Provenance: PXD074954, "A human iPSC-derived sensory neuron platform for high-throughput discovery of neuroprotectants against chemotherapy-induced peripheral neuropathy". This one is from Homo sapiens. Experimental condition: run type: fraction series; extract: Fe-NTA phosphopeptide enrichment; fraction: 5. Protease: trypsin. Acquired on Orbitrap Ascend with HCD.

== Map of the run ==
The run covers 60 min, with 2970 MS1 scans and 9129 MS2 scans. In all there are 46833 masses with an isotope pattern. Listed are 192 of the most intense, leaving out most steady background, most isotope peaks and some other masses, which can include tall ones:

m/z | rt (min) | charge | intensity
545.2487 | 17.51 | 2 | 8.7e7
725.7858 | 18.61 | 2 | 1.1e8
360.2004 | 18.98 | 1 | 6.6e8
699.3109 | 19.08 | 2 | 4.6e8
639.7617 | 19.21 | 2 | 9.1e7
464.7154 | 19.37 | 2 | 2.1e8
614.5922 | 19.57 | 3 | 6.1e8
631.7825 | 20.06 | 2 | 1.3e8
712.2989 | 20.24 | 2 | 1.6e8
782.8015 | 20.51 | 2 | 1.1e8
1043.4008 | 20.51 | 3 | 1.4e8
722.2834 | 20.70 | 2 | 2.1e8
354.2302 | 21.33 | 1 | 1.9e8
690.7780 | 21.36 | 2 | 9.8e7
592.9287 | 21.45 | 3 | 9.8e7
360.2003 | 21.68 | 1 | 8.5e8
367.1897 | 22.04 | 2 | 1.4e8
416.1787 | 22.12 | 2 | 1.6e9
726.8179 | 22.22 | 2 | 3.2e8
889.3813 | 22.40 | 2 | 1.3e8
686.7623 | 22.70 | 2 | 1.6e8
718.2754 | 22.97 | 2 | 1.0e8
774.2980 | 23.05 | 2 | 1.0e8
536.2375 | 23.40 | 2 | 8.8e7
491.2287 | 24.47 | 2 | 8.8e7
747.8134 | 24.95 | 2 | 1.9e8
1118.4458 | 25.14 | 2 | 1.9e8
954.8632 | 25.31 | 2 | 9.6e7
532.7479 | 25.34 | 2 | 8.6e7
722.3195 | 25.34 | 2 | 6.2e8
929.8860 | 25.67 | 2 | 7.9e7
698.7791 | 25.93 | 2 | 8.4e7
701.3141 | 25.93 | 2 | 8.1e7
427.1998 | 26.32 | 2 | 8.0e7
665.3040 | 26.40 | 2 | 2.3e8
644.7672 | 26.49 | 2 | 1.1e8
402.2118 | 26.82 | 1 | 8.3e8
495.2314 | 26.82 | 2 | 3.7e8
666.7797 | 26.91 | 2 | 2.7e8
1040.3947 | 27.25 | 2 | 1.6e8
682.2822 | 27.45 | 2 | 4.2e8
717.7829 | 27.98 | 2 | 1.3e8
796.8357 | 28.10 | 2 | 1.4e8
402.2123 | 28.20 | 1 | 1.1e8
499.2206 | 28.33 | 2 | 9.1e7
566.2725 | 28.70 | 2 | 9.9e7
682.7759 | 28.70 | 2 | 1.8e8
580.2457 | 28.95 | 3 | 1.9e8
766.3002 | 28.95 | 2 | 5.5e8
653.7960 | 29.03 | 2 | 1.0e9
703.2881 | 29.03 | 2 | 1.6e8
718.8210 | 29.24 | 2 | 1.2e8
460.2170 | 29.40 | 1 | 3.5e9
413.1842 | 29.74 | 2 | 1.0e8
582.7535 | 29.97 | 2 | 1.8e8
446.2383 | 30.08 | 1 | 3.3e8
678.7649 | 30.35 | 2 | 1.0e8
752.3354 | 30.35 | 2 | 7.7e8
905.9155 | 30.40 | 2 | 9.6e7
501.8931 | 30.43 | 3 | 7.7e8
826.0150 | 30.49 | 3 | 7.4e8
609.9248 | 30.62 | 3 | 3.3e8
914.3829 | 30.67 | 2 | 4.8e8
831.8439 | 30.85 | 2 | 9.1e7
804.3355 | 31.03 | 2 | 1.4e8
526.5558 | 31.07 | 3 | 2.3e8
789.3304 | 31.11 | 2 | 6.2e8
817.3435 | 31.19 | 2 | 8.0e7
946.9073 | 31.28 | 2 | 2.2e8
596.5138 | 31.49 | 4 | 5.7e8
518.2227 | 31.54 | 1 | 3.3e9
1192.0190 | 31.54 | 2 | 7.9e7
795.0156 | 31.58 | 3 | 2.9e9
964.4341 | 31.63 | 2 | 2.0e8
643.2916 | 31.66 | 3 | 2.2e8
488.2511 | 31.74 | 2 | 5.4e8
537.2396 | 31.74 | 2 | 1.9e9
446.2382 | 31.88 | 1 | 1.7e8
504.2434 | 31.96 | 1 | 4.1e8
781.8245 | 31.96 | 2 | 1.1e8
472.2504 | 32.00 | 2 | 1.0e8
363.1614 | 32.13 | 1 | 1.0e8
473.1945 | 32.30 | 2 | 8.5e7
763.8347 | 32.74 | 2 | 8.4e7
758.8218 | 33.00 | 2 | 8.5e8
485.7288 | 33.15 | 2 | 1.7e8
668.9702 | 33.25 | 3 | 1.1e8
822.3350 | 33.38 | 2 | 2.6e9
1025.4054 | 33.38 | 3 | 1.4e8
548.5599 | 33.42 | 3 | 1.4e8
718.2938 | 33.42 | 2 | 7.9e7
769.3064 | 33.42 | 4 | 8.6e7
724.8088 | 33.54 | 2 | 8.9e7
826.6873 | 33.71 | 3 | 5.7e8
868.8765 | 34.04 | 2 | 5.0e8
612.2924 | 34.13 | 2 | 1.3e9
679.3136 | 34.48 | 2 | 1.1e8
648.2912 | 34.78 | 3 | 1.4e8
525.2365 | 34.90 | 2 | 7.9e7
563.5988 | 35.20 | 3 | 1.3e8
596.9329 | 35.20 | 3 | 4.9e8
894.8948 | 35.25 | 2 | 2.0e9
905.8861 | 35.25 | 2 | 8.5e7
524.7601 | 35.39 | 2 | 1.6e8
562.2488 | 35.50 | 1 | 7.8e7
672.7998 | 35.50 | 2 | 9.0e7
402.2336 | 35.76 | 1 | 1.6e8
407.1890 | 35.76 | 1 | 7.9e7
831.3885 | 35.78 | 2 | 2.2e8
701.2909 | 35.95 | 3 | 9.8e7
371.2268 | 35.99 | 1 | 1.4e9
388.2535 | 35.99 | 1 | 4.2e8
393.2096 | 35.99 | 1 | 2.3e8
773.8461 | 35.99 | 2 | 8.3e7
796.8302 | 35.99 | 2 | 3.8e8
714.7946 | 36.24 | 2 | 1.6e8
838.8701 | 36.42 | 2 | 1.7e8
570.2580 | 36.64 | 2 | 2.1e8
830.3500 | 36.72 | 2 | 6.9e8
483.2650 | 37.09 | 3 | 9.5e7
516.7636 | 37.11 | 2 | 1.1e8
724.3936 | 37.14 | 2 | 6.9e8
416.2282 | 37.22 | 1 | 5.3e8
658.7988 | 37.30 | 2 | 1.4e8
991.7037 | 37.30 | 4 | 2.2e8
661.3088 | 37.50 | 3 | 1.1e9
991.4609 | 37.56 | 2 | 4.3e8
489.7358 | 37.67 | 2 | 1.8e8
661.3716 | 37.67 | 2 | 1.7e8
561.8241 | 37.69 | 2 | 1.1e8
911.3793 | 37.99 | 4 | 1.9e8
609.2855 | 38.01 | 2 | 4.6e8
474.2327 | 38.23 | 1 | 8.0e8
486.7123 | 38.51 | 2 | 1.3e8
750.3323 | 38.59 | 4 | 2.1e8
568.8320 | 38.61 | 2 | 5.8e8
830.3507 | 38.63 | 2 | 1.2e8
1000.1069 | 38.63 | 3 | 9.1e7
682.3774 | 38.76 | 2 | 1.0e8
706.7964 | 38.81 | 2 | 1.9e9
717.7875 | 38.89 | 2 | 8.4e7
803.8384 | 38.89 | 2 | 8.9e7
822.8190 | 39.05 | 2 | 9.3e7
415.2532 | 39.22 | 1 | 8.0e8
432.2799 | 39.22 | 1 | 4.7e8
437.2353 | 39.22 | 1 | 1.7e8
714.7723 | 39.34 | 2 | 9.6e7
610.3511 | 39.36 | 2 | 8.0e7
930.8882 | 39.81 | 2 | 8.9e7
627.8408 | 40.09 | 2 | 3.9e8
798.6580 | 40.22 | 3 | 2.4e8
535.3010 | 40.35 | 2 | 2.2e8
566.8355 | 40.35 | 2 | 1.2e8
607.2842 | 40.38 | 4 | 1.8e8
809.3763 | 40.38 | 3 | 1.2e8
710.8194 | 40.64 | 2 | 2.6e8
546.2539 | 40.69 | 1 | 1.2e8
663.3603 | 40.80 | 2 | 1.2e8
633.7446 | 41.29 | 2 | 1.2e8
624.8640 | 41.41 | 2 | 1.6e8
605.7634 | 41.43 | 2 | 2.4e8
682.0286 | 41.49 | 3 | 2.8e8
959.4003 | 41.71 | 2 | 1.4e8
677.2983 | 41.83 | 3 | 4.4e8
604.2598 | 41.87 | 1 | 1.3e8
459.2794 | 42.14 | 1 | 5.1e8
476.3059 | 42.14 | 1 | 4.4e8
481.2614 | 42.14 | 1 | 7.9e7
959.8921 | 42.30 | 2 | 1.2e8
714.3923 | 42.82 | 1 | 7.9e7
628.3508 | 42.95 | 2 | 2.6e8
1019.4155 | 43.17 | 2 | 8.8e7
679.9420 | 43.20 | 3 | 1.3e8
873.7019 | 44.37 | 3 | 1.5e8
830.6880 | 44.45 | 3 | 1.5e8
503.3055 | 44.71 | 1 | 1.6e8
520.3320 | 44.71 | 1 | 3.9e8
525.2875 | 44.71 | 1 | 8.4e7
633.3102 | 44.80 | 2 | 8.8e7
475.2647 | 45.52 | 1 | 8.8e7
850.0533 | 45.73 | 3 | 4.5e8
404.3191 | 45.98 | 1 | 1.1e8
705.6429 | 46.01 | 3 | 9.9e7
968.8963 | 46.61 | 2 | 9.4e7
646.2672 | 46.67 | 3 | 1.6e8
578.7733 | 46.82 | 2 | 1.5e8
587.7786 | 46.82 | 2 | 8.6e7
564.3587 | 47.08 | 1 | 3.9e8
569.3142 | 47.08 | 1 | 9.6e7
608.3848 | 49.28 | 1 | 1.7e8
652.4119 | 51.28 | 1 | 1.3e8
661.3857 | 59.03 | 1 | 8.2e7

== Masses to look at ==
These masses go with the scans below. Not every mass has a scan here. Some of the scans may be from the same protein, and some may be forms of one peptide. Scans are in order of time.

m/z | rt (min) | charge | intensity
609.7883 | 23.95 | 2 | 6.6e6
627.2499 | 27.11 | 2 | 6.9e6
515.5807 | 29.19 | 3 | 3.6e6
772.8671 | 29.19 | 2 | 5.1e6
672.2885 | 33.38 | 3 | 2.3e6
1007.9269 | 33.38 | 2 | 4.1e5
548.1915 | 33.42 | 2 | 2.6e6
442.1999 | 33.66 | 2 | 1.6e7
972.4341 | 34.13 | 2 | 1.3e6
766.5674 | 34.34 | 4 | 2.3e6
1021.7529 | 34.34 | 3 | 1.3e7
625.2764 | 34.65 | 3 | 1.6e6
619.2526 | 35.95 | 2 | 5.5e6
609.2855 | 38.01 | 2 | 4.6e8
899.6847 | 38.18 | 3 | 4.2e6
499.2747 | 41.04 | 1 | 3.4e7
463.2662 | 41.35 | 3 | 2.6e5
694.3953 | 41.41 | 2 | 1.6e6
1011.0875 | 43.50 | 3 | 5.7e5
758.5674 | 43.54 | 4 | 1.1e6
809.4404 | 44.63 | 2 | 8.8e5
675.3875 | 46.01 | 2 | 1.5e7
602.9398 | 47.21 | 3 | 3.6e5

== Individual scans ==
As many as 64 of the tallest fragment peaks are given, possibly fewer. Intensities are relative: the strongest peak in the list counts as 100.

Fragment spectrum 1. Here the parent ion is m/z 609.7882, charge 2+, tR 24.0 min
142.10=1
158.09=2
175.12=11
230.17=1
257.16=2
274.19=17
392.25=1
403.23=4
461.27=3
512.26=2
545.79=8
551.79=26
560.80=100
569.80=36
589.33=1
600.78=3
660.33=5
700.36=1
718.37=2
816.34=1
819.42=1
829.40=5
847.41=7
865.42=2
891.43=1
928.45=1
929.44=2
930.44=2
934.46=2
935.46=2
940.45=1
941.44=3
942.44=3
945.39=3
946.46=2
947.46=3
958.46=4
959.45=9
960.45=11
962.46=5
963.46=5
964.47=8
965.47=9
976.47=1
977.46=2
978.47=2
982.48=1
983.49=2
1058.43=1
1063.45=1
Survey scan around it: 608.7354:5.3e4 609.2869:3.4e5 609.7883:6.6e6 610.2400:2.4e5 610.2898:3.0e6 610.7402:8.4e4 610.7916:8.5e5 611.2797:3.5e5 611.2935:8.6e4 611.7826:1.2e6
Possible sequences:
#1 [+304.2071]-SS[+79.9663]QEEVR: 95%
Protein: Heterogeneous nuclear ribonucleoprotein F (HNRNPF, P52597)
Annotation: y1-NH3 = 158.09 | y1 = 175.12 | y2-NH3 = 257.16 | y2 = 274.19 | b1 = 392.25 | y3 = 403.23 | b2-H3PO4 = 461.27 | precursor-H3PO4++ = 560.80 | b3-H3PO4 = 589.33 | precursor-H2O++ = 600.78 | y5 = 660.33 | b4-H3PO4 = 718.37 | b4 = 816.34 | b5-H3PO4 = 847.41 | b5 = 945.39

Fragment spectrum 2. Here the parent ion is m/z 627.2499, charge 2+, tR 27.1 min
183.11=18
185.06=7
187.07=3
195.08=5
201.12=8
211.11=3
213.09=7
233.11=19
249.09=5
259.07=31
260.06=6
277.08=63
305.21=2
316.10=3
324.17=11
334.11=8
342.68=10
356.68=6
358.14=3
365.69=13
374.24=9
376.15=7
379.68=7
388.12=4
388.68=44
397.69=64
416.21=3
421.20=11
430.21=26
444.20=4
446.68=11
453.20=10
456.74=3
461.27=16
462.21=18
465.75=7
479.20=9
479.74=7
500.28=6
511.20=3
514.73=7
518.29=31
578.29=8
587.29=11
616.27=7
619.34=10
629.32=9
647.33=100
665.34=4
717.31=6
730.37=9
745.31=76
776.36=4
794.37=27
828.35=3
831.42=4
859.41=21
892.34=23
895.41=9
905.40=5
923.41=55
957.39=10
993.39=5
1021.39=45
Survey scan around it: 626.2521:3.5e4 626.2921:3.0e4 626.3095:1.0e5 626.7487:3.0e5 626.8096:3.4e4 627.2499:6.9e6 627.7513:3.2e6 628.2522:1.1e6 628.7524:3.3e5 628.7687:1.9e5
Possible sequences:
#1 [+304.2071]-S[+79.9663]SGEM[+15.9949]EVD: 65%
#2 [+304.2071]-SS[+79.9663]GEM[+15.9949]EVD: 30%
Protein: Heat shock 70 kDa protein 4L (HSPA4L, O95757)
Annotation (first sequence): GE internal = 187.07 | y2 = 233.11 | EM[+15.9949]-CO internal = 249.09 | EM[+15.9949]-H2O internal = 259.07 | EM[+15.9949] internal = 277.08 | cleaved tag = 305.21 | GEM[+15.9949]-H2O internal = 316.10 | GEM[+15.9949] internal = 334.11 | M[+15.9949]EV-H2O internal = 358.14 | M[+15.9949]EV internal = 376.15 | b2-H3PO4 = 461.27 | b3-H3PO4 = 518.29 | b3 = 616.27 | b4-H3PO4 = 647.33 | a4 = 717.31 | b4 = 745.31 | b5-H3PO4 = 794.37 | b5-CH4SO = 828.35 | b5 = 892.34 | b6-H3PO4 = 923.41 | b6-CH4SO = 957.39 | a6 = 993.39 | b6 = 1021.39

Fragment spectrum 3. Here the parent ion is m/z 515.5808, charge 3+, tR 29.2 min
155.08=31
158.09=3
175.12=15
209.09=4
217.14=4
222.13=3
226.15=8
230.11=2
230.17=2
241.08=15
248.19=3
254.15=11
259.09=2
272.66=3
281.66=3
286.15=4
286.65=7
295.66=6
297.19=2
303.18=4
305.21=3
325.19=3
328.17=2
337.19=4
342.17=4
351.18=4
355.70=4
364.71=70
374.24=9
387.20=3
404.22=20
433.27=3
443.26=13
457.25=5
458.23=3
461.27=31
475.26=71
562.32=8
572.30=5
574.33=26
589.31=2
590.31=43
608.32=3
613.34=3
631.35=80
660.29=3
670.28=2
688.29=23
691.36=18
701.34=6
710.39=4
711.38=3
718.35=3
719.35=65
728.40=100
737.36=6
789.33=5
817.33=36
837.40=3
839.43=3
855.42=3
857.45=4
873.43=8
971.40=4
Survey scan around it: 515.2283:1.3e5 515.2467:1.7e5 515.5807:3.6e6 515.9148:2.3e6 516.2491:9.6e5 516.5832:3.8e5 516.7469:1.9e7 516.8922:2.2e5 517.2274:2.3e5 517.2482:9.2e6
Possible sequences:
#1 [+304.2071]-S[+79.9663]SEEPGVATQR: 75%
#2 [+304.2071]-SS[+79.9663]EEPGVATQR: 25%
Protein: Pleckstrin homology-like domain family B member 1 (PHLDB1, Q86UU1)
Annotation (first sequence): PG internal = 155.08 | y1-NH3 = 158.09 | y1 = 175.12 | TQ internal = 230.11 | EE-H2O internal = 241.08 | PGV internal = 254.15 | EE internal = 259.09 | y2-NH3 = 286.15 | y2 = 303.18 | cleaved tag = 305.21 | PGVA internal = 325.19 | y7-H2O++ = 355.70 | y7++ = 364.71 | y3-NH3 = 387.20 | y3 = 404.22 | y4-H2O = 457.25 | y4-NH3 = 458.23 | b2-H3PO4 = 461.27 | y4 = 475.26 | y5 = 574.33 | b3-H3PO4 = 590.31 | y6-H2O = 613.34 | y6 = 631.35 | a3 = 660.29 | b3-H2O = 670.28 | b3 = 688.29 | y7-H2O = 710.39 | y7-NH3 = 711.38 | b4-H3PO4 = 719.35 | y7 = 728.40 | a4 = 789.33 | b4 = 817.33 | y8-H2O = 839.43 | y8 = 857.45 | b6-H3PO4 = 873.43 | b6 = 971.40

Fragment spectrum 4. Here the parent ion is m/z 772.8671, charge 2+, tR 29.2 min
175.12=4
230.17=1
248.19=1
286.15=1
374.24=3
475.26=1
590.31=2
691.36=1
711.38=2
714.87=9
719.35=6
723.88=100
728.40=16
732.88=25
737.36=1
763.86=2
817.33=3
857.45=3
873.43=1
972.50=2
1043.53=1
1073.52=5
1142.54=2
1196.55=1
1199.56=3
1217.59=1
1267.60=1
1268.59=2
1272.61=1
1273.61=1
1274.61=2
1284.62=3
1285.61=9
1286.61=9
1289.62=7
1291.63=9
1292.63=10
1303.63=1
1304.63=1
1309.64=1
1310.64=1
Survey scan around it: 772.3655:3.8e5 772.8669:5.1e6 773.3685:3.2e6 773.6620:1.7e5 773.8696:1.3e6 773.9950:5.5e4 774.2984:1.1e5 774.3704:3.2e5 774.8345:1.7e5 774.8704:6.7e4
Possible sequences:
#1 [+304.2071]-S[+79.9663]SEEPGVATQR: 99%
Protein: Pleckstrin homology-like domain family B member 1 (PHLDB1, Q86UU1)
Annotation: y1 = 175.12 | y2-NH3 = 286.15 | y4 = 475.26 | b3-H3PO4 = 590.31 | y7-NH3 = 711.38 | b4-H3PO4 = 719.35 | precursor-H3PO4++ = 723.88 | y7 = 728.40 | precursor-H2O++ = 763.86 | b4 = 817.33 | y8 = 857.45 | b6-H3PO4 = 873.43 | b7-H3PO4 = 972.50 | b8-H3PO4 = 1043.53 | y10 = 1073.52

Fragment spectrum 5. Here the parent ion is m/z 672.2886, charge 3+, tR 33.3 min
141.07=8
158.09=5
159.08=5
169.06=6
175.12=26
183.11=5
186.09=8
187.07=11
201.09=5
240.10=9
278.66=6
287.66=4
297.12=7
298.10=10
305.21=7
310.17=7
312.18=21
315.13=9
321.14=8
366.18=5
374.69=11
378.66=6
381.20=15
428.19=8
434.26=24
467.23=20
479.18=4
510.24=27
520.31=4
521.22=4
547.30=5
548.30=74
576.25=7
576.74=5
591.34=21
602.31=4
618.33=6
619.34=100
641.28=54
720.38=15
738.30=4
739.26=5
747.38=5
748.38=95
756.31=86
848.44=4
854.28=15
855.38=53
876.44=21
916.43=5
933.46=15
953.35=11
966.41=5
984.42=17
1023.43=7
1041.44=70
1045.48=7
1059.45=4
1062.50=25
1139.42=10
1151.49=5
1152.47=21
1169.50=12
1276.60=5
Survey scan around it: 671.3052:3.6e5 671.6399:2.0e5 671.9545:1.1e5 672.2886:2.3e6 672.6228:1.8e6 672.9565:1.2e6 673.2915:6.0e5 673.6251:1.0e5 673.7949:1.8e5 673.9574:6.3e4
Possible sequences:
#1 [+304.2071]-ENAEQGEVDMES[+79.9663]HR: 99%
Protein: CD99 antigen (CD99, P14209)
Annotation: y1-NH3 = 158.09 | GE-CO internal = 159.08 | GE-H2O internal = 169.06 | y1 = 175.12 | NA internal = 186.09 | GE internal = 187.07 | AE internal = 201.09 | NAE-H2O internal = 297.12 | cleaved tag = 305.21 | y2 = 312.18 | NAE internal = 315.13 | y5-H3PO4++ = 321.14 | y6-H3PO4++ = 378.66 | y3-H3PO4 = 381.20 | y7-H3PO4++ = 428.19 | b1 = 434.26 | y3 = 479.18 | y4-H3PO4 = 510.24 | a2 = 520.31 | y9-H3PO4++ = 521.22 | b2 = 548.30 | a3 = 591.34 | b3-NH3 = 602.31 | b3 = 619.34 | y5-H3PO4 = 641.28 | a4 = 720.38 | y5 = 739.26 | b4 = 748.38 | y6-H3PO4 = 756.31 | a5 = 848.44 | y6 = 854.28 | y7-H3PO4 = 855.38 | b5 = 876.44 | b6-NH3 = 916.43 | b6 = 933.46 | y7 = 953.35 | y8-H3PO4 = 984.42 | y9-H3PO4 = 1041.44 | b7-NH3 = 1045.48 | b7 = 1062.50 | y9 = 1139.42 | y10-H3PO4 = 1169.50 | b9 = 1276.60

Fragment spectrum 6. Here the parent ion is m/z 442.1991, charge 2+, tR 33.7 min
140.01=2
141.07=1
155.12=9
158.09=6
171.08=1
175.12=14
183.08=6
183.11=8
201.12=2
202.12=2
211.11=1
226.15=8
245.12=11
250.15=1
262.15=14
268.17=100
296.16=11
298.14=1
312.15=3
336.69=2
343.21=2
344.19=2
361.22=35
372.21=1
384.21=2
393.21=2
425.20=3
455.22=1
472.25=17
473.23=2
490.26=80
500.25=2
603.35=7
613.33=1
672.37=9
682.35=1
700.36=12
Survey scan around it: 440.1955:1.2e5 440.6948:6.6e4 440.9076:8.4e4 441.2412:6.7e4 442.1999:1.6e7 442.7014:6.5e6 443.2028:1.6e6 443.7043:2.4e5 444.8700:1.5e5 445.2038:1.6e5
Possible sequences:
#1 [+42.0106]-AS[+79.9663]LEVSR: 99%
Protein: Dolichol-phosphate mannosyltransferase subunit 1 (DPM1, O60762)
Annotation: y1-NH3 = 158.09 | y1 = 175.12 | b2-H3PO4 = 183.08 | y2-NH3 = 245.12 | y2 = 262.15 | b3-H3PO4 = 296.16 | y6-H3PO4++ = 336.69 | y3-H2O = 343.21 | y3-NH3 = 344.19 | y3 = 361.22 | precursor-H3PO4++ = 393.21 | b4-H3PO4 = 425.20 | y4-H2O = 472.25 | y4-NH3 = 473.23 | y4 = 490.26 | y5 = 603.35 | y6-H3PO4 = 672.37

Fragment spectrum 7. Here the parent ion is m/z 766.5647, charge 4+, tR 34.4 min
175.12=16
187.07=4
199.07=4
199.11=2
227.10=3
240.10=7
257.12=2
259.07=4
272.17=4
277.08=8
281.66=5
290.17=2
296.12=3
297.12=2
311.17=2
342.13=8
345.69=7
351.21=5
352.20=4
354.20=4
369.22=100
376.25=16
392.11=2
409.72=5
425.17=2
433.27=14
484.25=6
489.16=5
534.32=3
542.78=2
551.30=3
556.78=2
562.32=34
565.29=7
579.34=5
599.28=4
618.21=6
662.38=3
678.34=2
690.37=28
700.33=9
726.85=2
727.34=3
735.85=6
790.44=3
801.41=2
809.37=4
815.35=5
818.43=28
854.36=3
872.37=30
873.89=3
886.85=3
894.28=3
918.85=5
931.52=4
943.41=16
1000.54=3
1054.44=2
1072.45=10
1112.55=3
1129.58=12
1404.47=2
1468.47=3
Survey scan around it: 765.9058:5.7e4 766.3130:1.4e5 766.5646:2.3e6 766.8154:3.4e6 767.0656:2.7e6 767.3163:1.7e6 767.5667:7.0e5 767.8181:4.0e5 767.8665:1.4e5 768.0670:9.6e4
Possible sequences:
#1 [+304.2071]-AGEQQLS[+79.9663]EPEDM[+15.9949]EM[+15.9949]EAGDTDDPPR: 99%
Protein: Ubiquitin carboxyl-terminal hydrolase 7 (USP7, Q93009)
Annotation: y1 = 175.12 | GE internal = 187.07 | EP-CO internal = 199.11 | EP internal = 227.10 | QQ internal = 257.12 | M[+15.9949]E-H2O internal = 259.07 | y2 = 272.17 | M[+15.9949]E internal = 277.08 | PED internal = 342.13 | y3-H2O = 351.21 | y3-NH3 = 352.20 | y3 = 369.22 | b1 = 376.25 | EDM[+15.9949] internal = 392.11 | DDPP internal = 425.17 | b2 = 433.27 | y4 = 484.25 | PEDM[+15.9949] internal = 489.16 | a3 = 534.32 | b3 = 562.32 | y5 = 599.28 | PEDM[+15.9949]E internal = 618.21 | a4 = 662.38 | b4 = 690.37 | y6 = 700.33 | a5 = 790.44 | b5-NH3 = 801.41 | y7 = 815.35 | b5 = 818.43 | y8-H2O = 854.36 | y8 = 872.37 | y16-CH4SO++ = 886.85 | y16++ = 918.85 | b6 = 931.52 | y9 = 943.41 | b7-H3PO4 = 1000.54 | y10-H2O = 1054.44 | y10 = 1072.45 | b8-H3PO4 = 1129.58

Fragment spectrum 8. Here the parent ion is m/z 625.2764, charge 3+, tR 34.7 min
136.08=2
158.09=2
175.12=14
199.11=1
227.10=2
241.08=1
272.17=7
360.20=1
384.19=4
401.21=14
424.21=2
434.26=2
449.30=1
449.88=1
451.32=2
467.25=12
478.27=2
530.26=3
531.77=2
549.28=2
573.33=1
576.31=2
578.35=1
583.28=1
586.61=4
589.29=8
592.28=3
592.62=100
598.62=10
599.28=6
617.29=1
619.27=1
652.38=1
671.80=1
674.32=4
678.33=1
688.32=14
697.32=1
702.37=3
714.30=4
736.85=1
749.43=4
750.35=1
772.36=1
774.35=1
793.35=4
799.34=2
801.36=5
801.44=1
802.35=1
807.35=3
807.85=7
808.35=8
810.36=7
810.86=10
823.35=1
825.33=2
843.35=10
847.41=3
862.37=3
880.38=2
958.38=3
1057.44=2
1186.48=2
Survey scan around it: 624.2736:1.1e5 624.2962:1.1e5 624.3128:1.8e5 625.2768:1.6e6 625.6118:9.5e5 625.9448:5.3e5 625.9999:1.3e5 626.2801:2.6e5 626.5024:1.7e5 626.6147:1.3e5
Possible sequences:
#1 [+304.2071]-EREVDEDS[+79.9663]EPER: 90%
Protein: Ubiquitin carboxyl-terminal hydrolase 39 (USP39, Q53GS9)
Annotation: y1-NH3 = 158.09 | y1 = 175.12 | EP-CO internal = 199.11 | EP internal = 227.10 | b3++ = 360.20 | y3-NH3 = 384.19 | y3 = 401.21 | b1 = 434.26 | b5++ = 467.25 | y4 = 530.26 | b6++ = 531.77 | b2-NH3 = 573.33 | b7++ = 589.29 | precursor-H3PO4+++ = 592.62 | y5-H3PO4 = 599.28 | precursor-H2O+++ = 619.27 | y11-H3PO4++ = 671.80 | b9-H3PO4++ = 688.32 | b3-NH3 = 702.37 | y6-H3PO4 = 714.30 | b10-H3PO4++ = 736.85 | b11-H3PO4++ = 801.36 | b4-NH3 = 801.44 | y7-H3PO4 = 843.35 | y8-H3PO4 = 958.38 | y9-H3PO4 = 1057.44 | y10-H3PO4 = 1186.48

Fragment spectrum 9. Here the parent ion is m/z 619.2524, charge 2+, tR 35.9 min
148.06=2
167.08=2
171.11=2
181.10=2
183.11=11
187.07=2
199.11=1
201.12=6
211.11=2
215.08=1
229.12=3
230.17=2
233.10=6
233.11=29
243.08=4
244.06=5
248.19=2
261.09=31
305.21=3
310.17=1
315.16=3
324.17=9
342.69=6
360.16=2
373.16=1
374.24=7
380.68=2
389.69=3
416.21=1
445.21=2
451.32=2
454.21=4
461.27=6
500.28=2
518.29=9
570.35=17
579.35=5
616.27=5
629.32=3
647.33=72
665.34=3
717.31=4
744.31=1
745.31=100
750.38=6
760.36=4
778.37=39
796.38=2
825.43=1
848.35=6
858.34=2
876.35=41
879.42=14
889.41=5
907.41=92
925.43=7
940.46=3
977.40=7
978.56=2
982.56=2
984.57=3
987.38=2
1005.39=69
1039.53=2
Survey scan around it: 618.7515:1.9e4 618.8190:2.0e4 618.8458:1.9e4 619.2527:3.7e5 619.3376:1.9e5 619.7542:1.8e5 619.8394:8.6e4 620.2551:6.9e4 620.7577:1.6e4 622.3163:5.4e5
Possible sequences:
#1 [+304.2071]-S[+79.9663]SGEMEVD: 70%
#2 [+304.2071]-SS[+79.9663]GEMEVD: 25%
Protein: Heat shock 70 kDa protein 4L (HSPA4L, O95757)
Annotation (first sequence): GE internal = 187.07 | EV-CO internal = 201.12 | EV-H2O internal = 211.11 | EV internal = 229.12 | EM-CO internal = 233.10 | y2 = 233.11 | EM-H2O internal = 243.08 | EM internal = 261.09 | cleaved tag = 305.21 | MEV internal = 360.16 | b2-H3PO4 = 461.27 | b3-H3PO4 = 518.29 | b3 = 616.27 | b4-H3PO4 = 647.33 | a4 = 717.31 | b4 = 745.31 | b5-H3PO4 = 778.37 | a5 = 848.35 | b5-H2O = 858.34 | b5 = 876.35 | b6-H3PO4 = 907.41 | a6 = 977.40 | b6-H2O = 987.38 | b6 = 1005.39

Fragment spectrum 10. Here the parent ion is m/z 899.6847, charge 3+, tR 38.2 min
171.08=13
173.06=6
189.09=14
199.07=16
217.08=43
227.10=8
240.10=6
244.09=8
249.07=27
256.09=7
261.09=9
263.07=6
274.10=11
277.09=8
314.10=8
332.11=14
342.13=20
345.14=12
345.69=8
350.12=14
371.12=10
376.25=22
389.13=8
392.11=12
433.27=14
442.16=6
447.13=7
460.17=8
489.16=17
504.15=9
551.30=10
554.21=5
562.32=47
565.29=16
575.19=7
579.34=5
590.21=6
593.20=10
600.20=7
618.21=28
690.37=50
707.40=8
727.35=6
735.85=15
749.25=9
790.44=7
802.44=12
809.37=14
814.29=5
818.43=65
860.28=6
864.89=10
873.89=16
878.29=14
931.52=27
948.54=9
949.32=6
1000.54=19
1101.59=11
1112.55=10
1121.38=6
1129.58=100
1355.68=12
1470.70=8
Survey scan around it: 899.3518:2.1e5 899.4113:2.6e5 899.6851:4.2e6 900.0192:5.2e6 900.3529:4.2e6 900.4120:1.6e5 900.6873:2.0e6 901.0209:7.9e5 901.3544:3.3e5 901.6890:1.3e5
Compared with scan 7, the neutral mass is about 366.20 Da lighter. The peaks in common include that scan's b1, b2, b3, b4, b5 and b6.
Possible sequences:
#1 [+304.2071]-AGEQQLS[+79.9663]EPEDM[+15.9949]EMEAGDTDD: 98%
Protein: Ubiquitin carboxyl-terminal hydrolase 7 (USP7, Q93009)
Annotation: GD internal = 173.06 | DT-CO internal = 189.09 | DT-H2O internal = 199.07 | DT internal = 217.08 | EP internal = 227.10 | AGD internal = 244.09 | y2 = 249.07 | GDT-H2O internal = 256.09 | EM internal = 261.09 | DM[+15.9949] internal = 263.07 | GDT internal = 274.10 | M[+15.9949]E internal = 277.09 | y3-H2O = 332.11 | PED internal = 342.13 | AGDT internal = 345.14 | y3 = 350.12 | b1 = 376.25 | GDTD internal = 389.13 | EDM[+15.9949] internal = 392.11 | b2 = 433.27 | y4-H2O = 447.13 | PEDM[+15.9949] internal = 489.16 | y5-H2O = 504.15 | b3 = 562.32 | y6-H2O = 575.19 | y6 = 593.20 | PEDM[+15.9949]E internal = 618.21 | b4 = 690.37 | PEDM[+15.9949]EM internal = 749.25 | a5 = 790.44 | b5 = 818.43 | b6 = 931.52 | b7-H3PO4 = 1000.54 | b8-H3PO4 = 1129.58 | b10-H3PO4 = 1355.68 | b11-H3PO4 = 1470.70

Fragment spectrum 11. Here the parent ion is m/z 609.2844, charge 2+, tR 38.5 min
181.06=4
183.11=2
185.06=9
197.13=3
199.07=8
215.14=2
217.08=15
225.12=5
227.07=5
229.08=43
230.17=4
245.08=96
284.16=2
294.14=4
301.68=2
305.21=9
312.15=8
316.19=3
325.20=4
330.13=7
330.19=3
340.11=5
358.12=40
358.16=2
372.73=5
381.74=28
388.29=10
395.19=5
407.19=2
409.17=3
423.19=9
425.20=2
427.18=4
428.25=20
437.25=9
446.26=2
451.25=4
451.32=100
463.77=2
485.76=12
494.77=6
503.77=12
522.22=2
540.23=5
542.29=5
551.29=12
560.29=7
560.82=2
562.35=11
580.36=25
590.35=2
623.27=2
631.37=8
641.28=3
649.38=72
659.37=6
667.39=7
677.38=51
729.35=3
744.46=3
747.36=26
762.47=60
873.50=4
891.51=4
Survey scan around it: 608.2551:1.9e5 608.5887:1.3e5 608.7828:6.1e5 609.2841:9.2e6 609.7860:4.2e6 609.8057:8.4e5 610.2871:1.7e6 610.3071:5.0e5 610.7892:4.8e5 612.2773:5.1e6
Possible sequences:
#1 [+42.0106]-ADELS[+79.9663]EK[+304.2071]: 99%
Protein: Caveolin-1 (CAV1, Q03135)
Annotation: DE-CO internal = 217.08 | DE-H2O internal = 227.07 | b2 = 229.08 | DE internal = 245.08 | cleaved tag = 305.21 | a3 = 330.13 | b3-H2O = 340.11 | b3 = 358.12 | DEL internal = 358.16 | y4-H3PO4++ = 381.74 | y5-H3PO4++ = 446.26 | y1 = 451.32 | y6-H3PO4++ = 503.77 | b5-H3PO4 = 540.23 | precursor-H3PO4++ = 560.29 | y2-H2O = 562.35 | y2 = 580.36 | y3-H3PO4 = 649.38 | y3-H2O = 729.35 | y3 = 747.36 | y4-H3PO4 = 762.47 | y5-H3PO4 = 891.51

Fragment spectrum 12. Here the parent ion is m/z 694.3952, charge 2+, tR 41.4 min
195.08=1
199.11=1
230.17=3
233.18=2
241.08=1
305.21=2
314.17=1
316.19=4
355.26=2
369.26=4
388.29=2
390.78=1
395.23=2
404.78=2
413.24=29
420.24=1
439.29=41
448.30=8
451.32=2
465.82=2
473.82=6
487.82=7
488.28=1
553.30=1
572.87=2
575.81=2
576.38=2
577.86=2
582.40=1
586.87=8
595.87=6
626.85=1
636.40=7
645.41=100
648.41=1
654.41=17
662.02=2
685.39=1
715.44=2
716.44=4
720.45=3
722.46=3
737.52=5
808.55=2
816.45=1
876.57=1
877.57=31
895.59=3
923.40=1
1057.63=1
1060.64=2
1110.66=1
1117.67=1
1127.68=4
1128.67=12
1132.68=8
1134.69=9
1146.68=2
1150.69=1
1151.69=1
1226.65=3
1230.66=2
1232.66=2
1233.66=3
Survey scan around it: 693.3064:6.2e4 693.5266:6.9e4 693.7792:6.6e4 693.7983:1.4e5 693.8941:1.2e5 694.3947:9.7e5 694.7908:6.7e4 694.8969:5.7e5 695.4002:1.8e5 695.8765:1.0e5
Possible sequences:
#1 [+304.2071]-K[+304.2071]AS[+79.9663]PPTV: 90%
Protein: Puromycin-sensitive aminopeptidase (NPEPPS, P55786)
Annotation: PT internal = 199.11 | cleaved tag = 305.21 | y3 = 316.19 | y4-H2O = 395.23 | y4 = 413.24 | b4-H3PO4++ = 487.82 | y6-H3PO4 = 553.30 | b6-H3PO4++ = 586.87 | b6-H2O++ = 626.85 | precursor-H3PO4++ = 645.41 | precursor-H2O++ = 685.39 | b1 = 737.52 | b2 = 808.55 | b3-H3PO4 = 877.57

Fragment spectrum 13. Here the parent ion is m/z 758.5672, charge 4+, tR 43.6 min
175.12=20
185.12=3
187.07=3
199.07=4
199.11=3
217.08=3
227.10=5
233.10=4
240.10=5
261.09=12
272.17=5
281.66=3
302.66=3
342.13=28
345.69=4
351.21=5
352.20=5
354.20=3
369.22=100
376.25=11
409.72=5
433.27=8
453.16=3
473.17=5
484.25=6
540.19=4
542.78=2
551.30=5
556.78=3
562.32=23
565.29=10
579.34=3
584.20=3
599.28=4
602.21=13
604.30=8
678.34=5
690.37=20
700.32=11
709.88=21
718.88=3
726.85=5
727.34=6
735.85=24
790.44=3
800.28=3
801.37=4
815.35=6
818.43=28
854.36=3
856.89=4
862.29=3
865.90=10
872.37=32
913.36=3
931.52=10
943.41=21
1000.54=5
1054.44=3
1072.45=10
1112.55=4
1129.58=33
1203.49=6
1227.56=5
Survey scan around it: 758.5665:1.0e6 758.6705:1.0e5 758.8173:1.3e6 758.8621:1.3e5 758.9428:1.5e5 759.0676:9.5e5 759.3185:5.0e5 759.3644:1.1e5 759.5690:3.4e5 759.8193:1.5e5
Against scan 7, the neutral mass is about 31.99 Da lighter. The peaks in common include scan 7's y3, y4, y5, y6, y7, y8, y9 and y10.
Possible sequences:
#1 [+304.2071]-AGEQQLS[+79.9663]EPEDMEMEAGDTDDPPR: 99%
Protein: Ubiquitin carboxyl-terminal hydrolase 7 (USP7, Q93009)
Annotation: y1 = 175.12 | y3++ = 185.12 | GE internal = 187.07 | DT-H2O internal = 199.07 | EP-CO internal = 199.11 | DT internal = 217.08 | EP internal = 227.10 | ME-CO internal = 233.10 | ME internal = 261.09 | y2 = 272.17 | PED internal = 342.13 | y3-H2O = 351.21 | y3-NH3 = 352.20 | y3 = 369.22 | b1 = 376.25 | b2 = 433.27 | PEDM internal = 473.17 | y4 = 484.25 | b3 = 562.32 | y5 = 599.28 | PEDME internal = 602.21 | b4 = 690.37 | y6 = 700.32 | a5 = 790.44 | y7 = 815.35 | b5 = 818.43 | y8-H2O = 854.36 | y8 = 872.37 | b6 = 931.52 | y9 = 943.41 | b7-H3PO4 = 1000.54 | y10-H2O = 1054.44 | y10 = 1072.45 | b8-H3PO4 = 1129.58 | y11 = 1203.49 | b8 = 1227.56

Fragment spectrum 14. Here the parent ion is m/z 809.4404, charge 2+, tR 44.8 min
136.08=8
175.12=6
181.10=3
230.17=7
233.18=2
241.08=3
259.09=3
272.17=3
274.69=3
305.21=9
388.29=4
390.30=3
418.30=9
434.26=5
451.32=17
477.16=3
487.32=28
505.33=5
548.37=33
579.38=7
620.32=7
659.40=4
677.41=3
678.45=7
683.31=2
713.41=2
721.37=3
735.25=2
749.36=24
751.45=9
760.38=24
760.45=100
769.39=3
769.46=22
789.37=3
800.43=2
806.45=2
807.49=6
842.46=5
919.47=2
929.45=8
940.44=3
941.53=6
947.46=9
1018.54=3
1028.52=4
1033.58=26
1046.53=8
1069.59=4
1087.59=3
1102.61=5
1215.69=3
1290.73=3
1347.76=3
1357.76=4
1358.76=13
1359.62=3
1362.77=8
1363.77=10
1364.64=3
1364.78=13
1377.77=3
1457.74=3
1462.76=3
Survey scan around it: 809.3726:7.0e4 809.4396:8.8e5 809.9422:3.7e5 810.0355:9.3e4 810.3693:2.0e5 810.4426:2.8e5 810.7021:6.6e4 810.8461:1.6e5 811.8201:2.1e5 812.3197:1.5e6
Possible sequences:
#1 [+304.2071]-LS[+79.9663]PEEVQK[+304.2071]: 99%
Protein: Mitochondrial import inner membrane translocase subunit TIM16 (PAM16, Q9Y3D7) (or a close relative)
Annotation: EE-H2O internal = 241.08 | EE internal = 259.09 | cleaved tag = 305.21 | a1 = 390.30 | b1 = 418.30 | y1 = 451.32 | b2-H3PO4 = 487.32 | y2 = 579.38 | y3 = 678.45 | b4-H3PO4 = 713.41 | precursor-H3PO4++ = 760.45 | precursor-H2O++ = 800.43 | y4 = 807.49 | b5-H3PO4 = 842.46 | b5 = 940.44 | b6-H3PO4 = 941.53 | y6 = 1033.58 | b7-H3PO4 = 1069.59 | y7-H3PO4 = 1102.61

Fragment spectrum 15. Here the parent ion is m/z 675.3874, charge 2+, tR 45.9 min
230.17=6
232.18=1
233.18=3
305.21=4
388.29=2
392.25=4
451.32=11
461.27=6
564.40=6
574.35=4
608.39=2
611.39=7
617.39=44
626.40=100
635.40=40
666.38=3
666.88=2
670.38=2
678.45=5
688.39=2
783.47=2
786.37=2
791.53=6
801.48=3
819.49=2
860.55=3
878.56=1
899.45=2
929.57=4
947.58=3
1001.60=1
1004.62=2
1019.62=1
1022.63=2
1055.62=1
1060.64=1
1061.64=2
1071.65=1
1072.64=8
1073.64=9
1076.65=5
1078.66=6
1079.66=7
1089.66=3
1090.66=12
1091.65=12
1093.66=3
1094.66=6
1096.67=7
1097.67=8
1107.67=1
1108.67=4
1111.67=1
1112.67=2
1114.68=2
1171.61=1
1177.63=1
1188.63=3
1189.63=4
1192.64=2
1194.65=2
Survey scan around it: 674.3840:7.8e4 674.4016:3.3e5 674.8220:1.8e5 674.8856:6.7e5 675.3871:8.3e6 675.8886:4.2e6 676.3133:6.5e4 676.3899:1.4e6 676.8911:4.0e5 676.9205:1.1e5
Possible sequences:
#1 [+304.2071]-SS[+79.9663]GGLLK[+304.2071]: 70%
#2 [+304.2071]-S[+79.9663]SGGLLK[+304.2071]: 25%
Protein: Isoform 2 of Potassium channel subfamily K member 17 (KCNK17, Q96T54-4)
Annotation (first sequence): cleaved tag = 305.21 | b1 = 392.25 | y1 = 451.32 | b2-H3PO4 = 461.27 | y2 = 564.40 | precursor-H3PO4++ = 626.40 | precursor-H2O++ = 666.38 | precursor-NH3++ = 666.88 | b5-H3PO4 = 688.39 | b5 = 786.37 | y5 = 791.53 | b6-H3PO4 = 801.48 | y6-H3PO4 = 860.55 | b6 = 899.45

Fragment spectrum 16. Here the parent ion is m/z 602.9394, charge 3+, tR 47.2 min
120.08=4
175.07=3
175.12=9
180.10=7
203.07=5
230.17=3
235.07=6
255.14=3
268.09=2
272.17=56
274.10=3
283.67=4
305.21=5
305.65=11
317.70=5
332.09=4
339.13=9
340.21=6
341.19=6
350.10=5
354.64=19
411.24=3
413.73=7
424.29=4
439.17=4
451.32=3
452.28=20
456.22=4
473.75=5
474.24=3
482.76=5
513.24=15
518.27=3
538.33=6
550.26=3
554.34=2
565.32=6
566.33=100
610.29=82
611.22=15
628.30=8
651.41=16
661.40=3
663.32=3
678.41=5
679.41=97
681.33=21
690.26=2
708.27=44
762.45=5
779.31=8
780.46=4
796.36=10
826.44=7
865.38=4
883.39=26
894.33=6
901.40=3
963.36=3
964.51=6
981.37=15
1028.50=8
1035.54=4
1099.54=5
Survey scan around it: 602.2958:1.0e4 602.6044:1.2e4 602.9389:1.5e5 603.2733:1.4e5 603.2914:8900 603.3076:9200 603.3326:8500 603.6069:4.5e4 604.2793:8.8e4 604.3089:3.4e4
Possible sequences:
#1 [+304.2071]-FNLM[+15.9949]SDAPGDS[+79.9663]PR: 99%
Protein: Protocadherin-1 (PCDH1, Q08174)
Annotation: F immonium = 120.08 | SD-CO internal = 175.07 | y1 = 175.12 | SD internal = 203.07 | M[+15.9949]S internal = 235.07 | y2-NH3 = 255.14 | y2 = 272.17 | SDA internal = 274.10 | cleaved tag = 305.21 | y6-H3PO4++ = 305.65 | M[+15.9949]SD-H2O internal = 332.09 | y3-H3PO4 = 341.19 | M[+15.9949]SD internal = 350.10 | y6++ = 354.64 | a1 = 424.29 | y3 = 439.17 | b1 = 452.28 | y4-H3PO4 = 456.22 | y5-H3PO4 = 513.24 | a2 = 538.33 | b2 = 566.33 | y6-H3PO4 = 610.29 | y5 = 611.22 | a3 = 651.41 | b3-H2O = 661.40 | b3 = 679.41 | y7-H3PO4 = 681.33 | y6-H2O = 690.26 | y6 = 708.27 | b4-CH4SO = 762.45 | y7 = 779.31 | y8-H3PO4 = 796.36 | b4 = 826.44 | y9-H3PO4 = 883.39 | y8 = 894.33 | y9-H2O = 963.36 | b6-CH4SO = 964.51 | y9 = 981.37 | b6 = 1028.50 | b7-CH4SO = 1035.54 | b7 = 1099.54

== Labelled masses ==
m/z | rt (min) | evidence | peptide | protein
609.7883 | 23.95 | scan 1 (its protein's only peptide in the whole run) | [+304.2071]-SS[+79.9663]QEEVR | HNRNPF (rests on one peptide)
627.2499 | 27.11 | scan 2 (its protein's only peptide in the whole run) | [+304.2071]-S[+79.9663]SGEM[+15.9949]EVD (site uncertain) | HSPA4L (rests on one peptide)
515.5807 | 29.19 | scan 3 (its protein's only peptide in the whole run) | [+304.2071]-S[+79.9663]SEEPGVATQR (site uncertain) | PHLDB1 (rests on one peptide)
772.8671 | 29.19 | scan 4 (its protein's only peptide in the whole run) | [+304.2071]-S[+79.9663]SEEPGVATQR | PHLDB1 (rests on one peptide)
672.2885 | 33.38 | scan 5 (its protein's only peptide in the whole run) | [+304.2071]-ENAEQGEVDMES[+79.9663]HR | CD99 (rests on one peptide)
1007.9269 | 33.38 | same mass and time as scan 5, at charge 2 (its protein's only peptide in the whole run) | [+304.2071]-ENAEQGEVDMES[+79.9663]HR | CD99 (rests on one peptide)
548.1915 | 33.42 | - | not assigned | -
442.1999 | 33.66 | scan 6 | [+42.0106]-AS[+79.9663]LEVSR | DPM1
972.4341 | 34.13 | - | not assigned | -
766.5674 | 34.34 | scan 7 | [+304.2071]-AGEQQLS[+79.9663]EPEDM[+15.9949]EM[+15.9949]EAGDTDDPPR | USP7
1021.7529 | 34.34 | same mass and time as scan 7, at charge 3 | [+304.2071]-AGEQQLS[+79.9663]EPEDM[+15.9949]EM[+15.9949]EAGDTDDPPR | USP7
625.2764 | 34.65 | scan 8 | [+304.2071]-EREVDEDS[+79.9663]EPER | USP39
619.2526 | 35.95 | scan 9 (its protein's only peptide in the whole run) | [+304.2071]-S[+79.9663]SGEMEVD (site uncertain) | HSPA4L (rests on one peptide)
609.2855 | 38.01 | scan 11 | [+42.0106]-ADELS[+79.9663]EK[+304.2071] | CAV1
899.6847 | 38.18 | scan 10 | [+304.2071]-AGEQQLS[+79.9663]EPEDM[+15.9949]EMEAGDTDD | USP7
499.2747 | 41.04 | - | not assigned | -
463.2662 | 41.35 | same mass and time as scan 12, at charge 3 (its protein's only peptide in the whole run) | [+304.2071]-K[+304.2071]AS[+79.9663]PPTV | NPEPPS (rests on one peptide)
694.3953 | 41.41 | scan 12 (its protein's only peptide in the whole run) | [+304.2071]-K[+304.2071]AS[+79.9663]PPTV | NPEPPS (rests on one peptide)
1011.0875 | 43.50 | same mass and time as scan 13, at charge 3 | [+304.2071]-AGEQQLS[+79.9663]EPEDMEMEAGDTDDPPR | USP7
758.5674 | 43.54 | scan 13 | [+304.2071]-AGEQQLS[+79.9663]EPEDMEMEAGDTDDPPR | USP7
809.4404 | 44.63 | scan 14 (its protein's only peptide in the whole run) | [+304.2071]-LS[+79.9663]PEEVQK[+304.2071] | PAM16 (or a close relative) (rests on one peptide)
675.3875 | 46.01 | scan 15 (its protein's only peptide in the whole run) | [+304.2071]-SS[+79.9663]GGLLK[+304.2071] (site uncertain) | KCNK17 (rests on one peptide)
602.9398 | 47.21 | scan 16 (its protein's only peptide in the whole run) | [+304.2071]-FNLM[+15.9949]SDAPGDS[+79.9663]PR | PCDH1 (rests on one peptide)

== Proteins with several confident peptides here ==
- Scans 7, 10 and 13: 2 peptides of Ubiquitin carboxyl-terminal hydrolase 7 (USP7, Q93009). These scans cover residues 12-35 of its 1102 residues.